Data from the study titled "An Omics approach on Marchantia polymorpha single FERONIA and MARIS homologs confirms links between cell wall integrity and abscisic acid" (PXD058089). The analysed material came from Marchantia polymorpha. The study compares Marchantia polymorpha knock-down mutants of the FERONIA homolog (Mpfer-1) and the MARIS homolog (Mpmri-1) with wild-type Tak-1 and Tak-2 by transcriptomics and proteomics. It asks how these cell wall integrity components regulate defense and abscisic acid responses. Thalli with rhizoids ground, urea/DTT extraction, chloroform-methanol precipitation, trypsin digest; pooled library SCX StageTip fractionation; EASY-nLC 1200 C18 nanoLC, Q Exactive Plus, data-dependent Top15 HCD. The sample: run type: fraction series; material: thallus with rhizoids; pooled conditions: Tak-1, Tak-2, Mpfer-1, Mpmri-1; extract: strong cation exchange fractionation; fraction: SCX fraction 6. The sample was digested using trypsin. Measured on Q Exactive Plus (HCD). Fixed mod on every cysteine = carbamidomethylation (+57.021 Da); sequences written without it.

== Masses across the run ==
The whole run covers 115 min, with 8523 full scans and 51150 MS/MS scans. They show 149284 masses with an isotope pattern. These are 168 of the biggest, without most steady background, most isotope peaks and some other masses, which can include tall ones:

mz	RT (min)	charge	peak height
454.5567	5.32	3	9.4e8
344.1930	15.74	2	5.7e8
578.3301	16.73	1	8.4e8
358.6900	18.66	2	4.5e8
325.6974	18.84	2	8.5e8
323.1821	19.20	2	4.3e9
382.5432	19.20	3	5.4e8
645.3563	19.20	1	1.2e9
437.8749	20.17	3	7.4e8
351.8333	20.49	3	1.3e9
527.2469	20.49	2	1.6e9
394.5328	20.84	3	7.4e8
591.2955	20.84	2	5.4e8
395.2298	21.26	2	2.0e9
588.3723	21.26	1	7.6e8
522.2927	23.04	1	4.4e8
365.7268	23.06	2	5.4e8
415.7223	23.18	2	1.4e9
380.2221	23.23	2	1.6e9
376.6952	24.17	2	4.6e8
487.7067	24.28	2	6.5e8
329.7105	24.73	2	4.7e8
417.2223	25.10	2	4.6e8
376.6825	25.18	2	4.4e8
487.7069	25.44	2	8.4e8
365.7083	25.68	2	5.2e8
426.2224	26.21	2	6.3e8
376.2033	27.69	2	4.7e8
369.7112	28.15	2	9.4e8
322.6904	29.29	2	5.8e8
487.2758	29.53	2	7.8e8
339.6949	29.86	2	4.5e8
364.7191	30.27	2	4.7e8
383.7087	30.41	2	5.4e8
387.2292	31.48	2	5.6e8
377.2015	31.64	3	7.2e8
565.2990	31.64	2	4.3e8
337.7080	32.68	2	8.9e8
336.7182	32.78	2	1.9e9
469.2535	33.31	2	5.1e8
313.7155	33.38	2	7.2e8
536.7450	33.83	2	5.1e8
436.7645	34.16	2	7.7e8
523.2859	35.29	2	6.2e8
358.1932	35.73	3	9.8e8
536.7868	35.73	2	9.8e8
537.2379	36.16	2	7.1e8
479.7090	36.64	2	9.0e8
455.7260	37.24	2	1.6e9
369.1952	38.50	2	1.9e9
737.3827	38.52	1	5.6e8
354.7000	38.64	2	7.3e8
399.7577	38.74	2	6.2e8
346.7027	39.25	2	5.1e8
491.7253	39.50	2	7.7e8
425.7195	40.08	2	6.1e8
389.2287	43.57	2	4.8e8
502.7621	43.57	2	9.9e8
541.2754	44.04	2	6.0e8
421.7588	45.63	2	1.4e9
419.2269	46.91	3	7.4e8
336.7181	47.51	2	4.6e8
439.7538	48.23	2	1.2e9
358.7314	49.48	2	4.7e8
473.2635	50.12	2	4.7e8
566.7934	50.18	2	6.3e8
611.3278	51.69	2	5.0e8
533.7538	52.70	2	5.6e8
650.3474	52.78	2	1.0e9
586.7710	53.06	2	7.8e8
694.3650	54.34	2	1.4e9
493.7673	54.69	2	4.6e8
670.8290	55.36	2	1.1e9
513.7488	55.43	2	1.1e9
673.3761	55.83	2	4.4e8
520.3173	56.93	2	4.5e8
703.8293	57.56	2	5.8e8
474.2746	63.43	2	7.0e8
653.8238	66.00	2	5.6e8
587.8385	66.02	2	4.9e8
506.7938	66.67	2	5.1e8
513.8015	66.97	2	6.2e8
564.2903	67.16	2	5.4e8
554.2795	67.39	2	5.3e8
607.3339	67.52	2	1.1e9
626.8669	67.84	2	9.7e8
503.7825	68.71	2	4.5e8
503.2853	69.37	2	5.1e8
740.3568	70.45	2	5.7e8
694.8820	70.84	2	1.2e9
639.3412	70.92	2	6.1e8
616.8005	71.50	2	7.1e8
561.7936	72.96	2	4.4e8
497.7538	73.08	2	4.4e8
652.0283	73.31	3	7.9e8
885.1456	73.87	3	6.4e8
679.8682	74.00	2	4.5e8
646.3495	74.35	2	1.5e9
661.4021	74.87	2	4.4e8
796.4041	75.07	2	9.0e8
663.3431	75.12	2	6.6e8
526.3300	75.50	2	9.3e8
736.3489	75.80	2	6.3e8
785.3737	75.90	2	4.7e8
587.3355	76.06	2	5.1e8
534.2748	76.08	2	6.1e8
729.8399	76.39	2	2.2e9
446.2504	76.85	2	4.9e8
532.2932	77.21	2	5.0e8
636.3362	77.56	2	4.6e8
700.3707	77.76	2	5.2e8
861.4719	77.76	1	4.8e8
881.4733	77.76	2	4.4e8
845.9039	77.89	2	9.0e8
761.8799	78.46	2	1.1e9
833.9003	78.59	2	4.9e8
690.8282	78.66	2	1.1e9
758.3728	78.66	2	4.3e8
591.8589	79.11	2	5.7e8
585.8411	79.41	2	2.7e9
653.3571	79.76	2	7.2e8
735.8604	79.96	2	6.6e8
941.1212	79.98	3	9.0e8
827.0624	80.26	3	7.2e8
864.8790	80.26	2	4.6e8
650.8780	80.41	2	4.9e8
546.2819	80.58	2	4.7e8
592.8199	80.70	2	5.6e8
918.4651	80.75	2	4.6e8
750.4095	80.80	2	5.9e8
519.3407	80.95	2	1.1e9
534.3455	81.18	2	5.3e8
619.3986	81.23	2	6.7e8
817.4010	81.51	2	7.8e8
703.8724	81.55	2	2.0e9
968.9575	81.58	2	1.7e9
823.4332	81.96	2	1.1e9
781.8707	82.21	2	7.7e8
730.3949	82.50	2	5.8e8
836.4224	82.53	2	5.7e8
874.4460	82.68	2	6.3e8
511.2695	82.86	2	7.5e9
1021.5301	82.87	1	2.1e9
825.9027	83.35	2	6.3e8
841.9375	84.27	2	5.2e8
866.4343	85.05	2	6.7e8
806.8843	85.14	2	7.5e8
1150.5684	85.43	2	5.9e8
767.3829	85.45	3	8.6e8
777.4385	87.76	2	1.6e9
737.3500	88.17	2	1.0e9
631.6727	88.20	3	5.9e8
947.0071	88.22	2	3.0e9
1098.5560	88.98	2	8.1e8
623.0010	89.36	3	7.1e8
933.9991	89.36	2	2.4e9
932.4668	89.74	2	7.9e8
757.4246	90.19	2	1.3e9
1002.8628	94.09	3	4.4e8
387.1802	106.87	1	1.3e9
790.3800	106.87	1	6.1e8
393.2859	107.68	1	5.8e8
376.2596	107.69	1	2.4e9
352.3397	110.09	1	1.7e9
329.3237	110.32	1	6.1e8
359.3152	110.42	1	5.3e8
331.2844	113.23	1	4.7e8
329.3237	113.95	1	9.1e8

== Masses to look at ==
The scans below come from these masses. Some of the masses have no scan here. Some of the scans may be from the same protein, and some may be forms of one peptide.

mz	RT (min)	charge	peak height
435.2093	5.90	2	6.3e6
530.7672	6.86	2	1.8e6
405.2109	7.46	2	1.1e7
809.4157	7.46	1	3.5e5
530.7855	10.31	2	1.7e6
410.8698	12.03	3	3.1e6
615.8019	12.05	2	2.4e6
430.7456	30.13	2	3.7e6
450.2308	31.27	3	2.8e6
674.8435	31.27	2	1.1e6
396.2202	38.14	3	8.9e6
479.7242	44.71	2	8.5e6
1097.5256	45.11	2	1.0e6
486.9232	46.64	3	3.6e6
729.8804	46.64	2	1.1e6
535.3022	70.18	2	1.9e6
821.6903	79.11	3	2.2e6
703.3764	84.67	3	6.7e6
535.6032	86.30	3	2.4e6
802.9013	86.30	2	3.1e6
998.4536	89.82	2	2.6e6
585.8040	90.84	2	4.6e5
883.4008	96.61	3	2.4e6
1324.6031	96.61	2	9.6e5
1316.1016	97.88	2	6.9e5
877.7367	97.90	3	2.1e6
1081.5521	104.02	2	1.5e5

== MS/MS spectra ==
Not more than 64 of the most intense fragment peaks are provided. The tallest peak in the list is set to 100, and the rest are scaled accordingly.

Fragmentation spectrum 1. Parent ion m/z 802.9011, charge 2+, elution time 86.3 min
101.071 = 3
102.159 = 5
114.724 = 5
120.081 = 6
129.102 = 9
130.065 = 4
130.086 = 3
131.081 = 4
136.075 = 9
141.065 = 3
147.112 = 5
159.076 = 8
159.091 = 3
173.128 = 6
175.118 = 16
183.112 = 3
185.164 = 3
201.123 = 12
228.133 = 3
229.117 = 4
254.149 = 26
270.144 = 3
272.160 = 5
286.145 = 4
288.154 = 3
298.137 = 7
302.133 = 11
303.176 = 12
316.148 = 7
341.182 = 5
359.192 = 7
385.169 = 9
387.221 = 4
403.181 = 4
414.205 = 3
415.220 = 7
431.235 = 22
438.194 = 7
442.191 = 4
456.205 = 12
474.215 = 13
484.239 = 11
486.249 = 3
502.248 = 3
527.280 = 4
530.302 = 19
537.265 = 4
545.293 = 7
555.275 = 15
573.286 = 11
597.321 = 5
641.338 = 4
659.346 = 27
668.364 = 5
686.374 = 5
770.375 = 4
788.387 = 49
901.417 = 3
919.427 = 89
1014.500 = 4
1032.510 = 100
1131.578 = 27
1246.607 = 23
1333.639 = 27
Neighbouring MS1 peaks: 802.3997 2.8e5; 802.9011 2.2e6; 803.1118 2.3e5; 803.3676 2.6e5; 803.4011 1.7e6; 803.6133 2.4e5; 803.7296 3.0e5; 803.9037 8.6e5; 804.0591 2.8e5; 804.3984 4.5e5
Assigned peaks:
  175.118 y1+
  303.176 y2+
  431.235 y3+
  530.302 y4+
  659.346 y5+
  788.387 y6+
  919.427 y7+
  1032.510 y8+
  1131.578 y9+
  1246.607 y10+
  1333.639 y11+
  159.076 b2+
  272.160 b3+
  359.192 b4+
  474.215 b5+
  573.286 b6+
  686.374 b7+
  414.205 y3-NH3+
  641.338 y5-H2O+
  770.375 y6-H2O+
  901.417 y7-H2O+
  1014.500 y8-H2O+
  141.065 b2-H2O+
  254.149 b3-H2O+
  341.182 b4-H2O+
  456.205 b5-H2O+
  555.275 b6-H2O+
  668.364 b7-H2O+
  131.081 a2+
  545.293 a6+
  173.128 int. SL-CO
  183.112 int. SL-H2O
  201.123 int. SL
  228.133 int. VQ
  229.117 int. EV
  270.144 int. SLS-H2O
  288.154 int. SLS
  298.137 int. LSD-H2O
  302.133 int. SDV
  316.148 int. LSD
  403.181 int. SLSD
  415.220 int. LSDV
  101.071 immonium Q
Best candidate: ASLSDVLMEEVQQR - confident, 99%

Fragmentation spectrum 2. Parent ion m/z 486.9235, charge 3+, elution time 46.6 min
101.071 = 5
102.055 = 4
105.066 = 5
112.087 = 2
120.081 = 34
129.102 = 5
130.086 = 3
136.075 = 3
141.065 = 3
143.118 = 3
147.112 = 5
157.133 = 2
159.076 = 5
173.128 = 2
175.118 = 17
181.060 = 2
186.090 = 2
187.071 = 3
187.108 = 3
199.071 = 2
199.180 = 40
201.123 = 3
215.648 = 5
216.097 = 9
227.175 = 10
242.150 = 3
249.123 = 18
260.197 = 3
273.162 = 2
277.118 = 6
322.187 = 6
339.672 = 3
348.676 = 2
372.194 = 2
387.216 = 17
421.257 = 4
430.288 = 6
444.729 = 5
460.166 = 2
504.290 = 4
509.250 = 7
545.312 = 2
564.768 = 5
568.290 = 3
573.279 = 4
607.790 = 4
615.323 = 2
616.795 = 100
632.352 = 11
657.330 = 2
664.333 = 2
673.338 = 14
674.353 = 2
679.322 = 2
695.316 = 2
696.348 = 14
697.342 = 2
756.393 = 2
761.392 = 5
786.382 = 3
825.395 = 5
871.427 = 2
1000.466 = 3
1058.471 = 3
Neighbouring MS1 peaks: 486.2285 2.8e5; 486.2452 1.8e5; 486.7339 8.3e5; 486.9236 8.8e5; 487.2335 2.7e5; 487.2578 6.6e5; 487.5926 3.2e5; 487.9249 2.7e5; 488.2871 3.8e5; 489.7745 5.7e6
Assigned peaks:
  175.118 y1+
  430.288 y3+
  215.648 y3++
  545.312 y4+
  273.162 y4++
  674.353 y5+
  387.216 y6++
  444.729 y7++
  509.250 y8++
  573.279 y9++
  616.795 y10++
  673.338 y11++
  227.175 b2+
  657.330 y5-NH3+
  756.393 y6-NH3+
  871.427 y7-NH3+
  1000.466 y8-NH3+
  564.768 y9-NH3++
  607.790 y10-H2O++
  664.333 y11-H2O++
  199.180 a2+
  173.128 int. IS-CO
  201.123 int. IS
  216.097 int. SQ
  460.166 int. SQED
  101.071 immonium Q
  102.055 immonium E
  112.087 immonium R-NH3
Best candidate: LISQEDVEDVRR - confident, 99%
Looks chimeric with: FEQM[Oxidation]VFR (2+), giving b2+ 277.118, y2+ 322.187, y3+ 421.257, y4+ 568.290, y5+ 696.348, y6+ 825.395

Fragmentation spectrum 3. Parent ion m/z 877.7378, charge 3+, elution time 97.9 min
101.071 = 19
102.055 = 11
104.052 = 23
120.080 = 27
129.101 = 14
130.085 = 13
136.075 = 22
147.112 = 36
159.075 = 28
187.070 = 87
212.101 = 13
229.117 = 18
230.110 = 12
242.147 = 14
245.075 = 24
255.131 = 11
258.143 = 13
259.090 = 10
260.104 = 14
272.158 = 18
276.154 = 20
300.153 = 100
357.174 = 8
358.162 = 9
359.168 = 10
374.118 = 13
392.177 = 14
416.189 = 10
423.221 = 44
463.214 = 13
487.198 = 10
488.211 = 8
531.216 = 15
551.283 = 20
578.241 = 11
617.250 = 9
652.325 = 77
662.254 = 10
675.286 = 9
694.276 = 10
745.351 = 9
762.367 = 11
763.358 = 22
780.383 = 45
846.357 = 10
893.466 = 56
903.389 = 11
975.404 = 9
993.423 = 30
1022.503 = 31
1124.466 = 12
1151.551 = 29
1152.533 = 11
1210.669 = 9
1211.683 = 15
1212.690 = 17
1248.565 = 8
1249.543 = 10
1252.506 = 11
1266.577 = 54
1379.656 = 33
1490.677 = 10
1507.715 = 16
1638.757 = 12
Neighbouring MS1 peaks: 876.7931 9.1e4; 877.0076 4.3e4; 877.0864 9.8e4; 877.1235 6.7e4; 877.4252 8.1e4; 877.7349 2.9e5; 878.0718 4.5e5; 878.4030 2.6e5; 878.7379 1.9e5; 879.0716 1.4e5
Assigned peaks:
  147.112 y1+
  276.154 y2+
  423.221 y3+
  551.283 y4+
  652.325 y5+
  780.383 y6+
  893.466 y7+
  1022.503 y8+
  1151.551 y9+
  1266.577 y10+
  1379.656 y11+
  1507.715 y12+
  1638.757 y13+
  187.070 b2+
  300.153 b3+
  463.214 b4+
  578.241 b5+
  846.357 b8+
  993.423 b9+
  1124.466 b10+
  129.101 y1-H2O+
  130.085 y1-NH3+
  258.143 y2-H2O+
  762.367 y6-H2O+
  763.358 y6-NH3+
  1248.565 y10-H2O+
  1249.543 y10-NH3+
  1490.677 y12-NH3+
  745.351 y12-H2O++
  617.250 b6-H2O+
  975.404 b9-H2O+
  159.075 a2+
  272.158 a3+
  212.101 int. PN
  229.117 int. LD
  230.110 int. QT
  242.147 int. QL
  245.075 int. DE
  259.090 int. EE
  260.104 int. MQ
  357.174 int. QLD
  359.168 int. PNF
  374.118 int. DEE
  392.177 int. LYD
  416.189 int. GPNF
  487.198 int. LDEE
  488.211 int. MQLD
  101.071 immonium Q
  102.055 immonium E
  104.052 immonium M
  120.080 immonium F
  136.075 immonium Y
Best candidate: DALYDGPNFMQLDEELQTQFEK - confident, 99%

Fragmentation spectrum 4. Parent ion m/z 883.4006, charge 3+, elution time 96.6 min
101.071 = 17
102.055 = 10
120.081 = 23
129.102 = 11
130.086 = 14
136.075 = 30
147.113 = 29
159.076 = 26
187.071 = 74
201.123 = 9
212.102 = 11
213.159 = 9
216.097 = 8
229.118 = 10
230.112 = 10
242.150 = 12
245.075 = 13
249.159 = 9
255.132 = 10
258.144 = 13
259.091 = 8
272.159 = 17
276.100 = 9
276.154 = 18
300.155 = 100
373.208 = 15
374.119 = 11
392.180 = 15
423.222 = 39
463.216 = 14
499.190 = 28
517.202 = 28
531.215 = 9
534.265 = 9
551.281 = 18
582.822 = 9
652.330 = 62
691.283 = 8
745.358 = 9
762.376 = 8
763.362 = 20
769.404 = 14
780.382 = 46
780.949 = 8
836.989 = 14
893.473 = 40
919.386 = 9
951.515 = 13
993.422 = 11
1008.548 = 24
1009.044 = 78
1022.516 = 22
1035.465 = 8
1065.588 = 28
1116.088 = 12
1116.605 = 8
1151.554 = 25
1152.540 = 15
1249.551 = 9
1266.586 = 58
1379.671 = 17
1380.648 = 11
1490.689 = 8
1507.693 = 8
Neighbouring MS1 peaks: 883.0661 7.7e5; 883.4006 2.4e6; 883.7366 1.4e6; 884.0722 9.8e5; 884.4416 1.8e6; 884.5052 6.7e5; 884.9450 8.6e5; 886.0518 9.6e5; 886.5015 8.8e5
Assigned peaks:
  147.113 y1+
  276.154 y2+
  423.222 y3+
  551.281 y4+
  652.330 y5+
  780.382 y6+
  893.473 y7+
  1022.516 y8+
  1151.554 y9+
  1266.586 y10+
  1379.671 y11+
  1035.465 y17++
  187.071 b2+
  300.155 b3+
  463.216 b4+
  993.422 b9+
  129.102 y1-H2O+
  130.086 y1-NH3+
  258.144 y2-H2O+
  762.376 y6-H2O+
  763.362 y6-NH3+
  1249.551 y10-NH3+
  1490.689 y12-NH3+
  745.358 y12-H2O++
  159.076 a2+
  272.159 a3+
  201.123 int. LD-CO
  212.102 int. PN
  229.118 int. LD
  230.112 int. QT
  242.150 int. QL
  245.075 int. DE
  259.091 int. EE
  276.100 int. M[Oxidation]Q
  374.119 int. DEE
  392.180 int. LYD
  101.071 immonium Q
  102.055 immonium E
  120.081 immonium F
  136.075 immonium Y
Best candidate: DALYDGPNFM[Oxidation]QLDEELQTQFEK picked at isotope +1 - confident, 98%

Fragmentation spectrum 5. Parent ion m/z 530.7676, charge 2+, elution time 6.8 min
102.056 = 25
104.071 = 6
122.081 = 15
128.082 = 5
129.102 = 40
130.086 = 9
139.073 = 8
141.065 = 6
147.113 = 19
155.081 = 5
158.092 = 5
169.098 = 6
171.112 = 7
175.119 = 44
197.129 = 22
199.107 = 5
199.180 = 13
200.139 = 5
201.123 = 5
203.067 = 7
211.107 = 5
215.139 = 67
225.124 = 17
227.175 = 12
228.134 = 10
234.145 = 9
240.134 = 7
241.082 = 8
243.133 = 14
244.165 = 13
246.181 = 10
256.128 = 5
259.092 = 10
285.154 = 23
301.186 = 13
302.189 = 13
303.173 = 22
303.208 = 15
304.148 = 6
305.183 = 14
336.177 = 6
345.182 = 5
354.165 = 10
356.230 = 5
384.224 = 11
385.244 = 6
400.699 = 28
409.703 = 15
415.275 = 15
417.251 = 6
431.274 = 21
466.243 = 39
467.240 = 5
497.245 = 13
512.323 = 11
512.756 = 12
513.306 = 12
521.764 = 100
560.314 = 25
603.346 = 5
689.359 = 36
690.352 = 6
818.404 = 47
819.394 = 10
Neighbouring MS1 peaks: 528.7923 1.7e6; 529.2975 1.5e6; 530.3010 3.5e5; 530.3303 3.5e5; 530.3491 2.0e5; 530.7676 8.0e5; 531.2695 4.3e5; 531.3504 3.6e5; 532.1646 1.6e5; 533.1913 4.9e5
Assigned peaks:
  175.119 y1+
  303.173 y2+
  431.274 y3+
  560.314 y4+
  689.359 y5+
  345.182 y5++
  818.404 y6+
  409.703 y6++
  466.243 y7++
  243.133 b2+
  158.092 y1-NH3+
  336.177 y5-H2O++
  400.699 y6-H2O++
  225.124 b2-H2O+
  354.165 b3-H2O+
  102.056 a1+
  215.139 a2+
  521.764 p-H2O++
  241.082 int. EE-H2O
  259.092 int. EE
Best candidate: ELEEEKQR - confident, 99%

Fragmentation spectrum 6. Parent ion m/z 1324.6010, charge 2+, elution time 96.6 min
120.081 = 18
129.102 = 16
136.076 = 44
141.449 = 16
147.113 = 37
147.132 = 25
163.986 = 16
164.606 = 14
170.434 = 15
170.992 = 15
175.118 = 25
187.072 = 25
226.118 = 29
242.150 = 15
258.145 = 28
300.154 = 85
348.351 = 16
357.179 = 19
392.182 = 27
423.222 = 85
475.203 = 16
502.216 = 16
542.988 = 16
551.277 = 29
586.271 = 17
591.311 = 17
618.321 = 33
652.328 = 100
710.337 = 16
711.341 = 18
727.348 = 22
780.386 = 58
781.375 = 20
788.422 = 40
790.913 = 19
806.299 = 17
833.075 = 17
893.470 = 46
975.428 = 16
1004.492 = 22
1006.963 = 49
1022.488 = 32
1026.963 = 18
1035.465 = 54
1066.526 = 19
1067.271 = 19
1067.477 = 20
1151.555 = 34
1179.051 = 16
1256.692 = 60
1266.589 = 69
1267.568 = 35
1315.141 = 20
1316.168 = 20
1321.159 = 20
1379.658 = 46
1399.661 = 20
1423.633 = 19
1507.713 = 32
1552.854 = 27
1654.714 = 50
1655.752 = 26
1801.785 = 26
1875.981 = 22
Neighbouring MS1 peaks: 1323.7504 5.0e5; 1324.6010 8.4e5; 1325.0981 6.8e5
Assigned peaks:
  147.113 y1+
  423.222 y3+
  551.277 y4+
  652.328 y5+
  780.386 y6+
  893.470 y7+
  1151.555 y9+
  1266.589 y10+
  1379.658 y11+
  1507.713 y12+
  1006.963 y16++
  1035.465 y17++
  187.072 b2+
  300.154 b3+
  129.102 y1-H2O+
  258.145 y2-H2O+
  1004.492 y8-H2O+
  1026.963 y17-NH3++
  975.428 b9-H2O+
  242.150 int. QL
  357.179 int. QLD
  392.182 int. LYD
  120.081 immonium F
  136.076 immonium Y
Best candidate: DALYDGPNFM[Oxidation]QLDEELQTQFEK picked at isotope +1 - confident, 98%

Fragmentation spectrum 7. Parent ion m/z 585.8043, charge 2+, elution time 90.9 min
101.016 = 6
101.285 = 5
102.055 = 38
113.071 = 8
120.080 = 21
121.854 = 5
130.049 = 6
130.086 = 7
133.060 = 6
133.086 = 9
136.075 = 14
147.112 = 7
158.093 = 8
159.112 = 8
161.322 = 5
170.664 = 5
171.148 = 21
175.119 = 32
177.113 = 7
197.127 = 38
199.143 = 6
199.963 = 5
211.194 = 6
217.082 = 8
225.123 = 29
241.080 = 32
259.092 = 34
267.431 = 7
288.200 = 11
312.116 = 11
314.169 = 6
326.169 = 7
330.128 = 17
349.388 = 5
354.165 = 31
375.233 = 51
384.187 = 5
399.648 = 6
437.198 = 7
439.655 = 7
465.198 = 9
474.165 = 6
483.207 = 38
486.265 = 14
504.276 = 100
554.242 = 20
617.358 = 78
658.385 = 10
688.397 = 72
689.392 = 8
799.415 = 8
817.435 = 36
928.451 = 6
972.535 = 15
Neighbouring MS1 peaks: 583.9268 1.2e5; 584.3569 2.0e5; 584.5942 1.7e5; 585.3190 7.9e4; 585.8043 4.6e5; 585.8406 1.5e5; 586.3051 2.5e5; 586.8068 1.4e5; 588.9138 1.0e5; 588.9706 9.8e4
Assigned peaks:
  175.119 y1+
  288.200 y2+
  375.233 y3+
  504.276 y4+
  617.358 y5+
  688.397 y6+
  817.435 y7+
  225.123 b2+
  354.165 b3+
  483.207 b4+
  554.242 b5+
  158.093 y1-NH3+
  486.265 y4-H2O+
  465.198 b4-H2O+
  197.127 a2+
  326.169 a3+
  217.082 int. ES
  241.080 int. EE-H2O
  259.092 int. EE
  312.116 int. EEA-H2O
  314.169 int. EAI
  330.128 int. EEA
  102.055 immonium E
Best candidate: [Gln->pyro-Glu]-QLEEAIESLR - confident, 99%

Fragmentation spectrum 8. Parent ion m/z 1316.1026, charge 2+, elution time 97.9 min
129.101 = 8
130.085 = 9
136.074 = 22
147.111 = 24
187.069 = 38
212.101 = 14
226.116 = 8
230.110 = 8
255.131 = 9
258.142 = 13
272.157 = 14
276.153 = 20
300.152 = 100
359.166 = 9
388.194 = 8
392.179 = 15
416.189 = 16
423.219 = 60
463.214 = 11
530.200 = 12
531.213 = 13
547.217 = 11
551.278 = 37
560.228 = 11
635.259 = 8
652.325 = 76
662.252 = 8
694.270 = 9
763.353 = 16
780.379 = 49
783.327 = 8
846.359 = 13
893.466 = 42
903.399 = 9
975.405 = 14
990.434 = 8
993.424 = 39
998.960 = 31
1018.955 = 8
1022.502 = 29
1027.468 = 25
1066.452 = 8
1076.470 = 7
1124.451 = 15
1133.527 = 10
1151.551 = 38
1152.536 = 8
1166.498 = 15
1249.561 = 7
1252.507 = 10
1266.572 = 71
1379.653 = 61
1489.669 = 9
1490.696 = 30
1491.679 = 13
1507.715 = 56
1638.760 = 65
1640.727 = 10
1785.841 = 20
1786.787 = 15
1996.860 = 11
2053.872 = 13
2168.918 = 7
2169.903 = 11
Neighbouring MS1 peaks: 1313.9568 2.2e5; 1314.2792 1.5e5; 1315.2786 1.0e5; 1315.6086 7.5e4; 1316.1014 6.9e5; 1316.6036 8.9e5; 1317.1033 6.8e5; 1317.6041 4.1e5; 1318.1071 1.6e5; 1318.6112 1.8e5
Same neutral mass as scan 3, in a different charge state and at about the same time. The peaks in common include that scan's y6+, y7+, y8+, y9+, y10+, y11+, y12+ and y13+.
Assigned peaks:
  147.111 y1+
  276.153 y2+
  423.219 y3+
  551.278 y4+
  652.325 y5+
  780.379 y6+
  893.466 y7+
  1022.502 y8+
  1151.551 y9+
  1266.572 y10+
  1379.653 y11+
  1507.715 y12+
  1638.760 y13+
  1785.841 y14+
  998.960 y16++
  1027.468 y17++
  1166.498 y19++
  187.069 b2+
  300.152 b3+
  463.214 b4+
  635.259 b6+
  846.359 b8+
  993.424 b9+
  1124.451 b10+
  1252.507 b11+
  129.101 y1-H2O+
  130.085 y1-NH3+
  258.142 y2-H2O+
  763.353 y6-NH3+
  1133.527 y9-H2O+
  1249.561 y10-NH3+
  1490.696 y12-NH3+
  990.434 y16-NH3++
  1018.955 y17-NH3++
  1076.470 y18-NH3++
  560.228 b5-H2O+
  975.405 b9-H2O+
  272.157 a3+
  212.101 int. PN
  230.110 int. QT
  359.166 int. PNF
  392.179 int. LYD
  416.189 int. GPNF
  136.074 immonium Y
Best candidate: DALYDGPNFMQLDEELQTQFEK - confident, 99%

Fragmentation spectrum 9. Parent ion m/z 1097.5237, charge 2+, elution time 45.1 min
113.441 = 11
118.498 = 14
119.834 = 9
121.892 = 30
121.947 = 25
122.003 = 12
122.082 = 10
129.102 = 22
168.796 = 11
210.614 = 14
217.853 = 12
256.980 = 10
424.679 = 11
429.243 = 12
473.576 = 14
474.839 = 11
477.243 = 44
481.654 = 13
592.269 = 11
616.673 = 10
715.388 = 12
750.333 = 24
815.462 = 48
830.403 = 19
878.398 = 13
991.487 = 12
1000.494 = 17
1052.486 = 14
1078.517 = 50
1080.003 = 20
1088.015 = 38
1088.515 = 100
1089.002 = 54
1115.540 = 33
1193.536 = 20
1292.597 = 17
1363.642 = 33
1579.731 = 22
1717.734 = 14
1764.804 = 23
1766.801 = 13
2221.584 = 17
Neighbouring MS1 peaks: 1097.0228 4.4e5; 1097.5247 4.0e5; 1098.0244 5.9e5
Assigned peaks:
  477.243 y4+
  592.269 y5+
  750.333 y7+
  878.398 y8+
  991.487 y9+
  1078.517 y10+
  1193.536 y11+
  1292.597 y12+
  1363.642 y13+
  1579.731 y15+
  1764.804 y17+
  429.243 b4+
  830.403 b8+
  1000.494 b10+
  1115.540 b11+
  1088.015 p-H2O++
  1088.515 p-NH3++
Best candidate: KNSVGQTDAVDSLQSADSTNR picked at isotope +1 - confident, 99%

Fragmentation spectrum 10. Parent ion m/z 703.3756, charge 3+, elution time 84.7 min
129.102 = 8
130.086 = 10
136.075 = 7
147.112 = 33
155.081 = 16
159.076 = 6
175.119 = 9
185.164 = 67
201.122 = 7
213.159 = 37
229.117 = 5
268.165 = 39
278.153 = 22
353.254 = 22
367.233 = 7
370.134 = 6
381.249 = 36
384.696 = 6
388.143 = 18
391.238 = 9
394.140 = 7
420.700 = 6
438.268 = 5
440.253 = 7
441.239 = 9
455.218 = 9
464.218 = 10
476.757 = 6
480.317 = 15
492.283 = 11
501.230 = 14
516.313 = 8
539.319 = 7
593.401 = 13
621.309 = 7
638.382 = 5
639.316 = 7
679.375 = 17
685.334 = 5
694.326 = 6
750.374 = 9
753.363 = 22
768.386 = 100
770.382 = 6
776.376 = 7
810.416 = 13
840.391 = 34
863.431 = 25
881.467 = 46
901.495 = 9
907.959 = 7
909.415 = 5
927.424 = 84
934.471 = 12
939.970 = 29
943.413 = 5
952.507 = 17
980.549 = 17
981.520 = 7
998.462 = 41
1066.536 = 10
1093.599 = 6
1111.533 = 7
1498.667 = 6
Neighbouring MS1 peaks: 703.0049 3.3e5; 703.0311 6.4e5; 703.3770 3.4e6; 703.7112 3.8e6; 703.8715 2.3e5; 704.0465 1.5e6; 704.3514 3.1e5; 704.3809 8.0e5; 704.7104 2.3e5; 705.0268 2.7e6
Assigned peaks:
  147.112 y1+
  278.153 y2+
  753.363 y6+
  840.391 y7+
  420.700 y7++
  927.424 y8+
  464.218 y8++
  998.462 y9+
  129.102 y1-H2O+
  130.086 y1-NH3+
  909.415 y8-H2O+
  381.249 b4-NH3+
Best candidate: VAVKM[Oxidation]LLIPEASSMKESMK - likely, 80%

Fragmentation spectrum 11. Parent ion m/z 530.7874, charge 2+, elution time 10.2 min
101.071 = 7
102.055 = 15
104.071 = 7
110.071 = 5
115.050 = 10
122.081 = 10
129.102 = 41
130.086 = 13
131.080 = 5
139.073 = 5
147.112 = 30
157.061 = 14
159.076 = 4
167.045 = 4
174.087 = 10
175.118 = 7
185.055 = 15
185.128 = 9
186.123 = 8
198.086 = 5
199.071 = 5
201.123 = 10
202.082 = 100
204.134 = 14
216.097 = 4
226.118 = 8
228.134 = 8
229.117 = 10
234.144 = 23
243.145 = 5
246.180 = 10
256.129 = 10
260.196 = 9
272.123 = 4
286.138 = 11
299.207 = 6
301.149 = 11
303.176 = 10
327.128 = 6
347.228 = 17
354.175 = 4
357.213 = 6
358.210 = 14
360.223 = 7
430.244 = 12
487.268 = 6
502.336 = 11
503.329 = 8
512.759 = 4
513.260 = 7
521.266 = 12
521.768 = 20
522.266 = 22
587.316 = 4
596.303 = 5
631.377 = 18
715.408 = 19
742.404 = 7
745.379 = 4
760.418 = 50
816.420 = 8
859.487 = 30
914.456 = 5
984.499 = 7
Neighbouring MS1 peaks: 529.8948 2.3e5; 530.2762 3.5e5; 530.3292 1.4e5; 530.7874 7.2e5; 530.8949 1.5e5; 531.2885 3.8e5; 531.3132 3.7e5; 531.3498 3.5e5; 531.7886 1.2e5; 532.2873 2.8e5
Assigned peaks:
  147.112 y1+
  260.196 y2+
  502.336 y4+
  631.377 y5+
  760.418 y6+
  859.487 y7+
  430.244 y7++
  487.268 y8++
  202.082 b2+
  301.149 b3+
  914.456 b8+
  129.102 y1-H2O+
  130.086 y1-NH3+
  742.404 y6-H2O+
  185.055 b2-NH3+
  174.087 a2+
  522.266 p-NH3++
  201.123 int. VE-CO
  229.117 int. VE
  243.145 int. NK
  102.055 immonium E
Best candidate: SNVEENKLK - confident, 99%

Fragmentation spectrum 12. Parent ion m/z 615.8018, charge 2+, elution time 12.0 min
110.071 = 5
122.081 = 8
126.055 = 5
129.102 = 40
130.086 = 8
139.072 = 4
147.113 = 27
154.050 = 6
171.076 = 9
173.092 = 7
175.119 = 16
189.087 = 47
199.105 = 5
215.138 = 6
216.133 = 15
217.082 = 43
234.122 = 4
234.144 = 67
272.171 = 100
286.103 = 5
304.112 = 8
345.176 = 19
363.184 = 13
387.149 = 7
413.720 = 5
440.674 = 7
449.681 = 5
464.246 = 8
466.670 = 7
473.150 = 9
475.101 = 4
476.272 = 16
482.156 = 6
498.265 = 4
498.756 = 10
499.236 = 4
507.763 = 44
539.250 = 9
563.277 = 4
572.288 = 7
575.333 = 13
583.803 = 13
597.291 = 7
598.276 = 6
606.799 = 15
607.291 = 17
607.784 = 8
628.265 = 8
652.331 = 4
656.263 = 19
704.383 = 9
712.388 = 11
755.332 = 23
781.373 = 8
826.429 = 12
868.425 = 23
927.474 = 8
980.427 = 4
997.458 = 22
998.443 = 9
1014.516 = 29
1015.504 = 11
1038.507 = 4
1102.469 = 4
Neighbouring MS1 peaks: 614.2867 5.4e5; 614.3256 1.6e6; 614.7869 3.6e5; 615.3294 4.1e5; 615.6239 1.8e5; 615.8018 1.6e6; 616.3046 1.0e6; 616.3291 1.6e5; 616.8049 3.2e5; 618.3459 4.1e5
Assigned peaks:
  147.113 y1+
  234.144 y2+
  363.184 y3+
  476.272 y4+
  575.333 y5+
  712.388 y6+
  826.429 y7+
  413.720 y7++
  927.474 y8+
  464.246 y8++
  1014.516 y9+
  507.763 y9++
  572.288 y10++
  217.082 b2+
  304.112 b3+
  656.263 b6+
  755.332 b7+
  868.425 b8+
  997.458 b9+
  499.236 b9++
  129.102 y1-H2O+
  130.086 y1-NH3+
  216.133 y2-H2O+
  345.176 y3-H2O+
  498.756 y9-H2O++
  563.277 y10-H2O++
  286.103 b3-H2O+
  387.149 b4-H2O+
  980.427 b9-NH3+
  189.087 a2+
  628.265 a6+
  606.799 p-H2O++
  607.291 p-NH3++
  110.071 immonium H
Best candidate: SESTNHVIESK - confident, 99%

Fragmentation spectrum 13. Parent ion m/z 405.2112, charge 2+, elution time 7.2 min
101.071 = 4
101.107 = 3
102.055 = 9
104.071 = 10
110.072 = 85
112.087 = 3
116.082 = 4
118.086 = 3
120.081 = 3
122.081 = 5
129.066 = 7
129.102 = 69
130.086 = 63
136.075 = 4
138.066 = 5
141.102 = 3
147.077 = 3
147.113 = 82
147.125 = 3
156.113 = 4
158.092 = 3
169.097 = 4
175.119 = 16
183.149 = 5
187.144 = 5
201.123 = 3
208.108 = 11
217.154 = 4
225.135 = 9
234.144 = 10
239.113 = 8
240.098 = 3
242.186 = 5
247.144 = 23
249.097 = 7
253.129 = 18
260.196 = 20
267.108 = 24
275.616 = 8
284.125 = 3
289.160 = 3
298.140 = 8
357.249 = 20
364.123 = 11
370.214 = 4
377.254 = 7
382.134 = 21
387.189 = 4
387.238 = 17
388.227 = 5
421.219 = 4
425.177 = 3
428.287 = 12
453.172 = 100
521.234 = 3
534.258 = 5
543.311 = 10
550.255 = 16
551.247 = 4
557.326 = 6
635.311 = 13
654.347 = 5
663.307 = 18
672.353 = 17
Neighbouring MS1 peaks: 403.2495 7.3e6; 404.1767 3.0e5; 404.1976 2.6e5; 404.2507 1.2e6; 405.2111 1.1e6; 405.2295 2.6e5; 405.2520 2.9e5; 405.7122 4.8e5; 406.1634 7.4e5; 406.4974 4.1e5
Assigned peaks:
  147.113 y1+
  260.196 y2+
  357.249 y3+
  428.287 y4+
  543.311 y5+
  672.353 y6+
  267.108 b2+
  382.134 b3+
  453.172 b4+
  275.616 b5++
  663.307 b6+
  129.102 y1-H2O+
  130.086 y1-NH3+
  242.186 y2-H2O+
  654.347 y6-H2O+
  249.097 b2-H2O+
  364.123 b3-H2O+
  239.113 a2+
  425.177 a4+
  635.311 a6+
  141.102 int. AP-CO
  169.097 int. AP
  284.125 int. DAP
  101.107 immonium K
  102.055 immonium E
  110.072 immonium H
Best candidate: HEDAPLK - confident, 99%

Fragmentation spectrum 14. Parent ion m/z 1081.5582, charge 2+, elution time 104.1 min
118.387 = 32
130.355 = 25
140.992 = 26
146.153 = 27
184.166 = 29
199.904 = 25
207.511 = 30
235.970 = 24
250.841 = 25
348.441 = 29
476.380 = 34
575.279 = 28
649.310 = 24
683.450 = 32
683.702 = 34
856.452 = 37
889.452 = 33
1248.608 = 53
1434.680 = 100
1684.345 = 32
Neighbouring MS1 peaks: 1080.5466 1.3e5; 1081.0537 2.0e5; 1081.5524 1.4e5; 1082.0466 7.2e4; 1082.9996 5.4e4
Assigned peaks: nothing assigned
Best candidate: none found

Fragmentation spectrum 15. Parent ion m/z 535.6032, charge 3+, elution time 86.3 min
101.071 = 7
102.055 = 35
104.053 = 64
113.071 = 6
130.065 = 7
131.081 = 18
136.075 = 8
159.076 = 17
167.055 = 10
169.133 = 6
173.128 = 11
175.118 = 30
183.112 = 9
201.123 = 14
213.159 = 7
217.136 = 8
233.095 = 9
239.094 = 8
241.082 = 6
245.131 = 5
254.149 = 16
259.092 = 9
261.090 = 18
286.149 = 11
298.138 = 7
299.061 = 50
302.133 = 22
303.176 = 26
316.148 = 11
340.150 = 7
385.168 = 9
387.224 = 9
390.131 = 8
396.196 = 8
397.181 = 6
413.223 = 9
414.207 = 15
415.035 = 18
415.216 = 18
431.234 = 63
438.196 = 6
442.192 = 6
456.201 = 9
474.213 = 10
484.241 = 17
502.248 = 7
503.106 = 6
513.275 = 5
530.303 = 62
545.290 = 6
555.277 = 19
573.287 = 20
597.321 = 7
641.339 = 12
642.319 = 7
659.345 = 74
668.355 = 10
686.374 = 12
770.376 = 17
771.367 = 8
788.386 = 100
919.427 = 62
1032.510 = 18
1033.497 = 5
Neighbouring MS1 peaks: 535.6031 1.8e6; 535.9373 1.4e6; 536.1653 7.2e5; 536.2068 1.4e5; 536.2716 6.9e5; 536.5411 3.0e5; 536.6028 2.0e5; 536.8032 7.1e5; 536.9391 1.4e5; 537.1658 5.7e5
The same neutral mass as scan 1, at another charge and at about the same time. Shared peaks include that scan's y1+, y2+, y3+, y4+, y5+, y6+, y7+ and y8+.
Assigned peaks:
  175.118 y1+
  303.176 y2+
  431.234 y3+
  530.303 y4+
  659.345 y5+
  788.386 y6+
  919.427 y7+
  1032.510 y8+
  159.076 b2+
  474.213 b5+
  573.287 b6+
  686.374 b7+
  286.149 y2-NH3+
  413.223 y3-H2O+
  414.207 y3-NH3+
  513.275 y4-NH3+
  641.339 y5-H2O+
  642.319 y5-NH3+
  770.376 y6-H2O+
  771.367 y6-NH3+
  254.149 b3-H2O+
  555.277 b6-H2O+
  668.355 b7-H2O+
  131.081 a2+
  545.290 a6+
  173.128 int. SL-CO
  183.112 int. SL-H2O
  201.123 int. SL
  213.159 int. VL
  217.136 int. LM-CO
  233.095 int. ME-CO
  241.082 int. EE-H2O
  245.131 int. LM
  259.092 int. EE
  261.090 int. ME
  298.138 int. LSD-H2O
  302.133 int. SDV
  316.148 int. LSD
  390.131 int. MEE
  415.216 int. LSDV
  101.071 immonium Q
  102.055 immonium E
  104.053 immonium M
Best candidate: ASLSDVLMEEVQQR - confident, 99%

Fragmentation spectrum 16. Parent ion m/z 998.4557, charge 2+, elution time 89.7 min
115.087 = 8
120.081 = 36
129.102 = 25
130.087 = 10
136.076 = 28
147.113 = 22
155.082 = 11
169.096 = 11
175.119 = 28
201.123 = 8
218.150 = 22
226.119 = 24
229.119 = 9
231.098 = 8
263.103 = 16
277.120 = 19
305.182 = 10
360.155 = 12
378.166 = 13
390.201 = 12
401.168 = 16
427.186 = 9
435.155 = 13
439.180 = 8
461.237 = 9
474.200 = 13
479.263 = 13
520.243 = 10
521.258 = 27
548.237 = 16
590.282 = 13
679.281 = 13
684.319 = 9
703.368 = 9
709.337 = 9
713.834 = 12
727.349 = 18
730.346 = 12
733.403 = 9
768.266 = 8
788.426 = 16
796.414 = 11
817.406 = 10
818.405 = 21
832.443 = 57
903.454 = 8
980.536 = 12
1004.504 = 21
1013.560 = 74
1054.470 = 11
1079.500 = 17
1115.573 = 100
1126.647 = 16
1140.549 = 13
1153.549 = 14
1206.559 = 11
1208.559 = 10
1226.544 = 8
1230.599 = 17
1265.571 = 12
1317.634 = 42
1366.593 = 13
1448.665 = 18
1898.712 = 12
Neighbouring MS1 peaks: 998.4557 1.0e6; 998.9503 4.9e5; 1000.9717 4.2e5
Assigned peaks:
  147.113 y1+
  218.150 y2+
  305.182 y3+
  521.258 y5+
  832.443 y8+
  1115.573 y10+
  1230.599 y11+
  1317.634 y12+
  1448.665 y13+
  401.168 b4+
  548.237 b5+
  679.281 b6+
  129.102 y1-H2O+
  130.087 y1-NH3+
  201.123 y2-NH3+
  520.243 a5+
  120.081 immonium F
Best candidate: GDIDFMSDPWPTISESAK - confident, 99%

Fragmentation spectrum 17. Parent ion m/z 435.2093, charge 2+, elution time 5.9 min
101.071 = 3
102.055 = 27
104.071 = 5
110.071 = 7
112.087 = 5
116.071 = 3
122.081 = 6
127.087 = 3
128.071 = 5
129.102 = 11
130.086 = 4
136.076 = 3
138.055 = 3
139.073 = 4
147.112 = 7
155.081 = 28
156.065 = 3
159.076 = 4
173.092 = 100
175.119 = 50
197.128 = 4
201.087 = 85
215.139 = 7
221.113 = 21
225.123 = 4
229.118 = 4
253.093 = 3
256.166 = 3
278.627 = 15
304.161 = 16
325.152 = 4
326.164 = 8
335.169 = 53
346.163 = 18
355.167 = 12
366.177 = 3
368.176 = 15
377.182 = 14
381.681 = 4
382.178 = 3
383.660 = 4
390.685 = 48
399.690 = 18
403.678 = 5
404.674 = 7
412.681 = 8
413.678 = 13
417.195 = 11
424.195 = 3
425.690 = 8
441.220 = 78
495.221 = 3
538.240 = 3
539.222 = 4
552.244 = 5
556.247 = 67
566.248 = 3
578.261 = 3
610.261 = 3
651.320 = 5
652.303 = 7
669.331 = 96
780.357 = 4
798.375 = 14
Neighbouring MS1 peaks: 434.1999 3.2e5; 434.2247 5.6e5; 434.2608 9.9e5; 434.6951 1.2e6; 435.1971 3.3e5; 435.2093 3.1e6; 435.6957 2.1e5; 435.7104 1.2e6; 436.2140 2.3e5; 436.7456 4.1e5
Assigned peaks:
  175.119 y1+
  304.161 y2+
  441.220 y3+
  556.247 y4+
  278.627 y4++
  669.331 y5+
  335.169 y5++
  798.375 y6+
  399.690 y6++
  201.087 b2+
  424.195 y3-NH3+
  538.240 y4-H2O+
  539.222 y4-NH3+
  651.320 y5-H2O+
  652.303 y5-NH3+
  326.164 y5-H2O++
  780.357 y6-H2O+
  390.685 y6-H2O++
  173.092 a2+
  229.118 int. LD
  253.093 int. DH
  366.177 int. LDH
  495.221 int. ELDH
  102.055 immonium E
  110.071 immonium H
  112.087 immonium R-NH3
Best candidate: AELDHER - confident, 99%

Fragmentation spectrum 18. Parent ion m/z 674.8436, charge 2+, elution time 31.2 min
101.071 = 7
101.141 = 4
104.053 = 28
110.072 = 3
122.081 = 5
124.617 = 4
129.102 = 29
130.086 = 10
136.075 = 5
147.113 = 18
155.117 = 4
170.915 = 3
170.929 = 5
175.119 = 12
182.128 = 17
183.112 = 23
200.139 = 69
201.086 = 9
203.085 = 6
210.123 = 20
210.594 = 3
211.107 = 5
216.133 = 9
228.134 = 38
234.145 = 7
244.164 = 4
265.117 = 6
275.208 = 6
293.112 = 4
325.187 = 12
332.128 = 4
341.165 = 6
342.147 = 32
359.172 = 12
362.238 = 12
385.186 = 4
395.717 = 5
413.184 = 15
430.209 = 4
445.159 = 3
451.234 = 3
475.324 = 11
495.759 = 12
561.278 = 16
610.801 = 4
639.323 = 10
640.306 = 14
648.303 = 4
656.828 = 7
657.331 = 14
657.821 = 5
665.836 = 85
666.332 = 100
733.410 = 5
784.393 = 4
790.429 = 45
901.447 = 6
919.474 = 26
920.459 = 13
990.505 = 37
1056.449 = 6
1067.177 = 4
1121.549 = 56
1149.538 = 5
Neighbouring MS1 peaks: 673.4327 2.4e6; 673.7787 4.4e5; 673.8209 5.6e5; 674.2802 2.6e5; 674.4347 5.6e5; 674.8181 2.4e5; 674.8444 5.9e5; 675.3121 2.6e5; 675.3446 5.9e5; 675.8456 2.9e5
Assigned peaks:
  147.113 y1+
  275.208 y2+
  362.238 y3+
  475.324 y4+
  733.410 y6+
  790.429 y7+
  395.717 y7++
  919.474 y8+
  990.505 y9+
  495.759 y9++
  1121.549 y10+
  561.278 y10++
  228.134 b2+
  359.172 b3+
  430.209 b4+
  129.102 y1-H2O+
  130.086 y1-NH3+
  901.447 y8-H2O+
  451.234 y8-H2O++
  210.123 b2-H2O+
  211.107 b2-NH3+
  341.165 b3-H2O+
  342.147 b3-NH3+
  413.184 b4-NH3+
  1056.449 b10-H2O+
  101.071 a1+
  200.139 a2+
  665.836 p-H2O++
  666.332 p-NH3++
  201.086 int. AE
  203.085 int. MA
  216.133 int. SK
  332.128 int. MAE
  104.053 immonium M
Best candidate: QVMAEGEELSKK - confident, 99%

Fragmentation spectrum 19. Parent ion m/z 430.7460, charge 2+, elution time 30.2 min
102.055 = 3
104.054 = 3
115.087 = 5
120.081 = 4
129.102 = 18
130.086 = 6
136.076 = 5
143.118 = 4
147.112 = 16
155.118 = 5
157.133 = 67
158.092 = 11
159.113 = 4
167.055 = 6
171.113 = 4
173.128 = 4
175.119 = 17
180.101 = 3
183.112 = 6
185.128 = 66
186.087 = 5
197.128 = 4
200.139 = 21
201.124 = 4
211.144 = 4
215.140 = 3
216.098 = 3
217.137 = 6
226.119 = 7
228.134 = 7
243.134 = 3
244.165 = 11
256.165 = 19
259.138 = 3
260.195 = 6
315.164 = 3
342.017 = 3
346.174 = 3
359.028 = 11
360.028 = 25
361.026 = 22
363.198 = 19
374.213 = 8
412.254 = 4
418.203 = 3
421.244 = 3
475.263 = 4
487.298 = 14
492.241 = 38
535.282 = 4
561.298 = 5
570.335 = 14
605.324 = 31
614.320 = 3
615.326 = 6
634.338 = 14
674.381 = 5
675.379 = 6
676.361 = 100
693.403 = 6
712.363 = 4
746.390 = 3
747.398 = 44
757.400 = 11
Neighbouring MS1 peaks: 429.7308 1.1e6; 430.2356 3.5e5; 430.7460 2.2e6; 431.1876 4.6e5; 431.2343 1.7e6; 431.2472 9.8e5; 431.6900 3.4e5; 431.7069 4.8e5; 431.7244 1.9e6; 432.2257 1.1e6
Assigned peaks:
  175.119 y1+
  363.198 y3+
  492.241 y4+
  605.324 y5+
  676.361 y6+
  747.398 y7+
  185.128 b2+
  256.165 b3+
  158.092 y1-NH3+
  259.138 y2-NH3+
  346.174 y3-NH3+
  157.133 a2+
  215.140 int. LE-CO
  243.134 int. LE
  102.055 immonium E
Best candidate: LAALESTR - confident, 99%

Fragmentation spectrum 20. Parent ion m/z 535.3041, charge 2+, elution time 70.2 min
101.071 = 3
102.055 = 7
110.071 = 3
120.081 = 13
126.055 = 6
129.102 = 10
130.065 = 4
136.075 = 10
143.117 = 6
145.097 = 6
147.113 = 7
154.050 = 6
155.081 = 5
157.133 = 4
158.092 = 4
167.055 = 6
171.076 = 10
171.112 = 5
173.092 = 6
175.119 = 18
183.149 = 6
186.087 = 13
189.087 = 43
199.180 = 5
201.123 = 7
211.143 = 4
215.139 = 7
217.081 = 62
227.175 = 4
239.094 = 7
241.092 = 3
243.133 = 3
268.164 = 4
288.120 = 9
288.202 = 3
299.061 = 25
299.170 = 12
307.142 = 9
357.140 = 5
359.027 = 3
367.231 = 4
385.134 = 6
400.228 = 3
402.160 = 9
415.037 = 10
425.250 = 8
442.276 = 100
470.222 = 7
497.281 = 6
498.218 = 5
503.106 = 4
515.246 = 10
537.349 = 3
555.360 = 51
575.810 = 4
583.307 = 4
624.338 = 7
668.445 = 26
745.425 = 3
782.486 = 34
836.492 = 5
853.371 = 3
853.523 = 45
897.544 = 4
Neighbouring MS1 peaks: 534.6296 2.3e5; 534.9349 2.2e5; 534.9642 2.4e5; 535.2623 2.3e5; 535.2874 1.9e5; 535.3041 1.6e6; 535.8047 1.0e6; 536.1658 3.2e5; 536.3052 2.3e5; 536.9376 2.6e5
Assigned peaks:
  175.119 y1+
  288.202 y2+
  442.276 y4+
  555.360 y5+
  668.445 y6+
  782.486 y7+
  853.523 y8+
  217.081 b2+
  288.120 b3+
  402.160 b4+
  515.246 b5+
  158.092 y1-NH3+
  425.250 y4-NH3+
  836.492 y8-NH3+
  385.134 b4-NH3+
  498.218 b5-NH3+
  189.087 a2+
  143.117 int. GL-CO
  155.081 int. PG
  171.112 int. GL
  183.149 int. LP-CO
  186.087 int. AN
  199.180 int. LL-CO
  211.143 int. LP
  227.175 int. LL
  268.164 int. LPG
  299.170 int. ANL
  102.055 immonium E
Best candidate: SEANLLPGLR - confident, 99%

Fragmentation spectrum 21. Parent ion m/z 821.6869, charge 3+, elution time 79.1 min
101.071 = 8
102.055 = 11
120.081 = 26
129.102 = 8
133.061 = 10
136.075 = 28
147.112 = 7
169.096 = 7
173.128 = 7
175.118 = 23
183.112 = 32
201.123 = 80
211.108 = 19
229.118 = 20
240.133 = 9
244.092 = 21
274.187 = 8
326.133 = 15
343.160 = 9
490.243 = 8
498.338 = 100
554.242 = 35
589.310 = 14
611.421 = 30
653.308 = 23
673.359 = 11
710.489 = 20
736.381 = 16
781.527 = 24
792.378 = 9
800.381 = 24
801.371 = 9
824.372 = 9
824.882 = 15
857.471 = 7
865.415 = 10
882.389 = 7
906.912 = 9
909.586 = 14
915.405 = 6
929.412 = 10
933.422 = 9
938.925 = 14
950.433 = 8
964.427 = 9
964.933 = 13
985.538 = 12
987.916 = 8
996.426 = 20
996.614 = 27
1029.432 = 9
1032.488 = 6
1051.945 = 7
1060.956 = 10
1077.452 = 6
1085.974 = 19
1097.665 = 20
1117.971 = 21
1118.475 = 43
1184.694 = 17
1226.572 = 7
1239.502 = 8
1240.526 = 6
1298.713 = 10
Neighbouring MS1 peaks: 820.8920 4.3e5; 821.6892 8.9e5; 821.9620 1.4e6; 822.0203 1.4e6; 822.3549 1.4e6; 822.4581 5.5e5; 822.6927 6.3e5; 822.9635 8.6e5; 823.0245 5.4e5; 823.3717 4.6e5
Assigned peaks:
  175.118 y1+
  554.242 y4+
  653.308 y5+
  800.381 y6+
  929.412 y7+
  824.372 y13++
  938.925 y15++
  996.426 y16++
  1117.971 y18++
  229.118 b2+
  1029.432 b9+
  490.243 y4-CH4SO+
  589.310 y5-CH4SO+
  736.381 y6-CH4SO+
  865.415 y7-CH4SO+
  792.378 y13-CH4SO++
  906.912 y15-CH4SO++
  964.427 y16-CH4SO++
  987.916 y16-NH3++
  1051.945 y17-NH3++
  1085.974 y18-CH4SO++
  211.108 b2-H2O+
  326.133 b3-H2O+
  1239.502 b11-H2O+
  1240.526 b11-NH3+
  102.055 a1+
  201.123 a2+
  343.160 int. VDQ
  101.071 immonium Q
  120.081 immonium F
  136.075 immonium Y
  964.933 y16-CH4SO++ M+1
  1118.475 y18++ M+1
Best candidate: EVDQDNDGRIDYNEFVTMM[Oxidation]R - possible, 55%; else EVDQDNDGRIDYNEFVTM[Oxidation]MR - possible, 40%
Same sequence; the site is what is uncertain.

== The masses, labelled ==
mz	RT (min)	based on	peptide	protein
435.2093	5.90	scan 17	AELDHER	Mitochondrial glycoprotein (A0A176VZR4)
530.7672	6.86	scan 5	ELEEEKQR	TATA element modulatory factor 1 TATA binding domain-containing protein (A0A2R6XIP2)
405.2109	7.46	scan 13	HEDAPLK	non-specific serine/threonine protein kinase (A0A176VIS6)
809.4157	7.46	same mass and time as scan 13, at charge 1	HEDAPLK	non-specific serine/threonine protein kinase (A0A176VIS6)
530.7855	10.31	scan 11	SNVEENKLK	TATA element modulatory factor 1 TATA binding domain-containing protein (A0A2R6XIP2)
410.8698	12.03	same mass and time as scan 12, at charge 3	SESTNHVIESK	TATA element modulatory factor 1 TATA binding domain-containing protein (A0A2R6XIP2)
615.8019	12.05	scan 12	SESTNHVIESK	TATA element modulatory factor 1 TATA binding domain-containing protein (A0A2R6XIP2)
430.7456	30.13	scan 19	LAALESTR	TATA element modulatory factor 1 TATA binding domain-containing protein (A0A2R6XIP2)
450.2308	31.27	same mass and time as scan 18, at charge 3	QVMAEGEELSKK	TATA element modulatory factor 1 TATA binding domain-containing protein (A0A2R6XIP2)
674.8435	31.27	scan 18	QVMAEGEELSKK	TATA element modulatory factor 1 TATA binding domain-containing protein (A0A2R6XIP2)
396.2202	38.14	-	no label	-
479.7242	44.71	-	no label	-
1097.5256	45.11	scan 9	KNSVGQTDAVDSLQSADSTNR picked at isotope +1	TATA element modulatory factor 1 TATA binding domain-containing protein (A0A2R6XIP2)
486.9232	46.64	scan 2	LISQEDVEDVRR	non-specific serine/threonine protein kinase (A0A176VIS6)
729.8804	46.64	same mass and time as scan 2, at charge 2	LISQEDVEDVRR	non-specific serine/threonine protein kinase (A0A176VIS6)
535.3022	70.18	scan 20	SEANLLPGLR	TATA element modulatory factor 1 TATA binding domain-containing protein (A0A2R6XIP2)
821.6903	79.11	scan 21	EVDQDNDGRIDYNEFVTMM[Oxidation]R (site uncertain)	non-specific serine/threonine protein kinase (A0A176VIS6)
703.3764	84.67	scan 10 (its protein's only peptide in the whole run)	VAVKM[Oxidation]LLIPEASSMKESMK (uncertain)	Protein kinase domain-containing protein (A0A176WKY6), if the peptide is right (rests on one peptide)
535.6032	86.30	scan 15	ASLSDVLMEEVQQR	non-specific serine/threonine protein kinase (A0A176VIS6)
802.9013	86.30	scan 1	ASLSDVLMEEVQQR	non-specific serine/threonine protein kinase (A0A176VIS6)
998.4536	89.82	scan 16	GDIDFMSDPWPTISESAK	non-specific serine/threonine protein kinase (A0A176VIS6)
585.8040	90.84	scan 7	[Gln->pyro-Glu]-QLEEAIESLR	TATA element modulatory factor 1 TATA binding domain-containing protein (A0A2R6XIP2)
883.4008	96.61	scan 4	DALYDGPNFM[Oxidation]QLDEELQTQFEK picked at isotope +1	Mitochondrial glycoprotein (A0A176VZR4)
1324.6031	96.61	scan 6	DALYDGPNFM[Oxidation]QLDEELQTQFEK picked at isotope +1	Mitochondrial glycoprotein (A0A176VZR4)
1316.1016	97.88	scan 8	DALYDGPNFMQLDEELQTQFEK	Mitochondrial glycoprotein (A0A176VZR4)
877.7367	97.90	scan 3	DALYDGPNFMQLDEELQTQFEK	Mitochondrial glycoprotein (A0A176VZR4)
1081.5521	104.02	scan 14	no label	-

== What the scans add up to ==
- Scans 1, 2, 13, 15, 16 and 21: 5 peptides of non-specific serine/threonine protein kinase (AXG93_3960s1100, A0A176VIS6). These scans cover residues 201-212, 301-307, 380-397, 583-602 and 619-632 of its 654 residues.
- Scans 3, 4, 6, 8 and 17: 2 peptides of Mitochondrial glycoprotein (AXG93_3040s1180, A0A176VZR4). These scans cover residues 79-85 and 201-222 of its 262 residues.
- Scans 5, 7, 9, 11, 12, 18, 19 and 20: 8 peptides of TATA element modulatory factor 1 TATA binding domain-containing protein (MARPO_0013s0180, A0A2R6XIP2). These scans cover residues 217-237, 280-290, 310-318, 419-430, 447-454, 703-712, 860-867 and 886-895 of its 954 residues.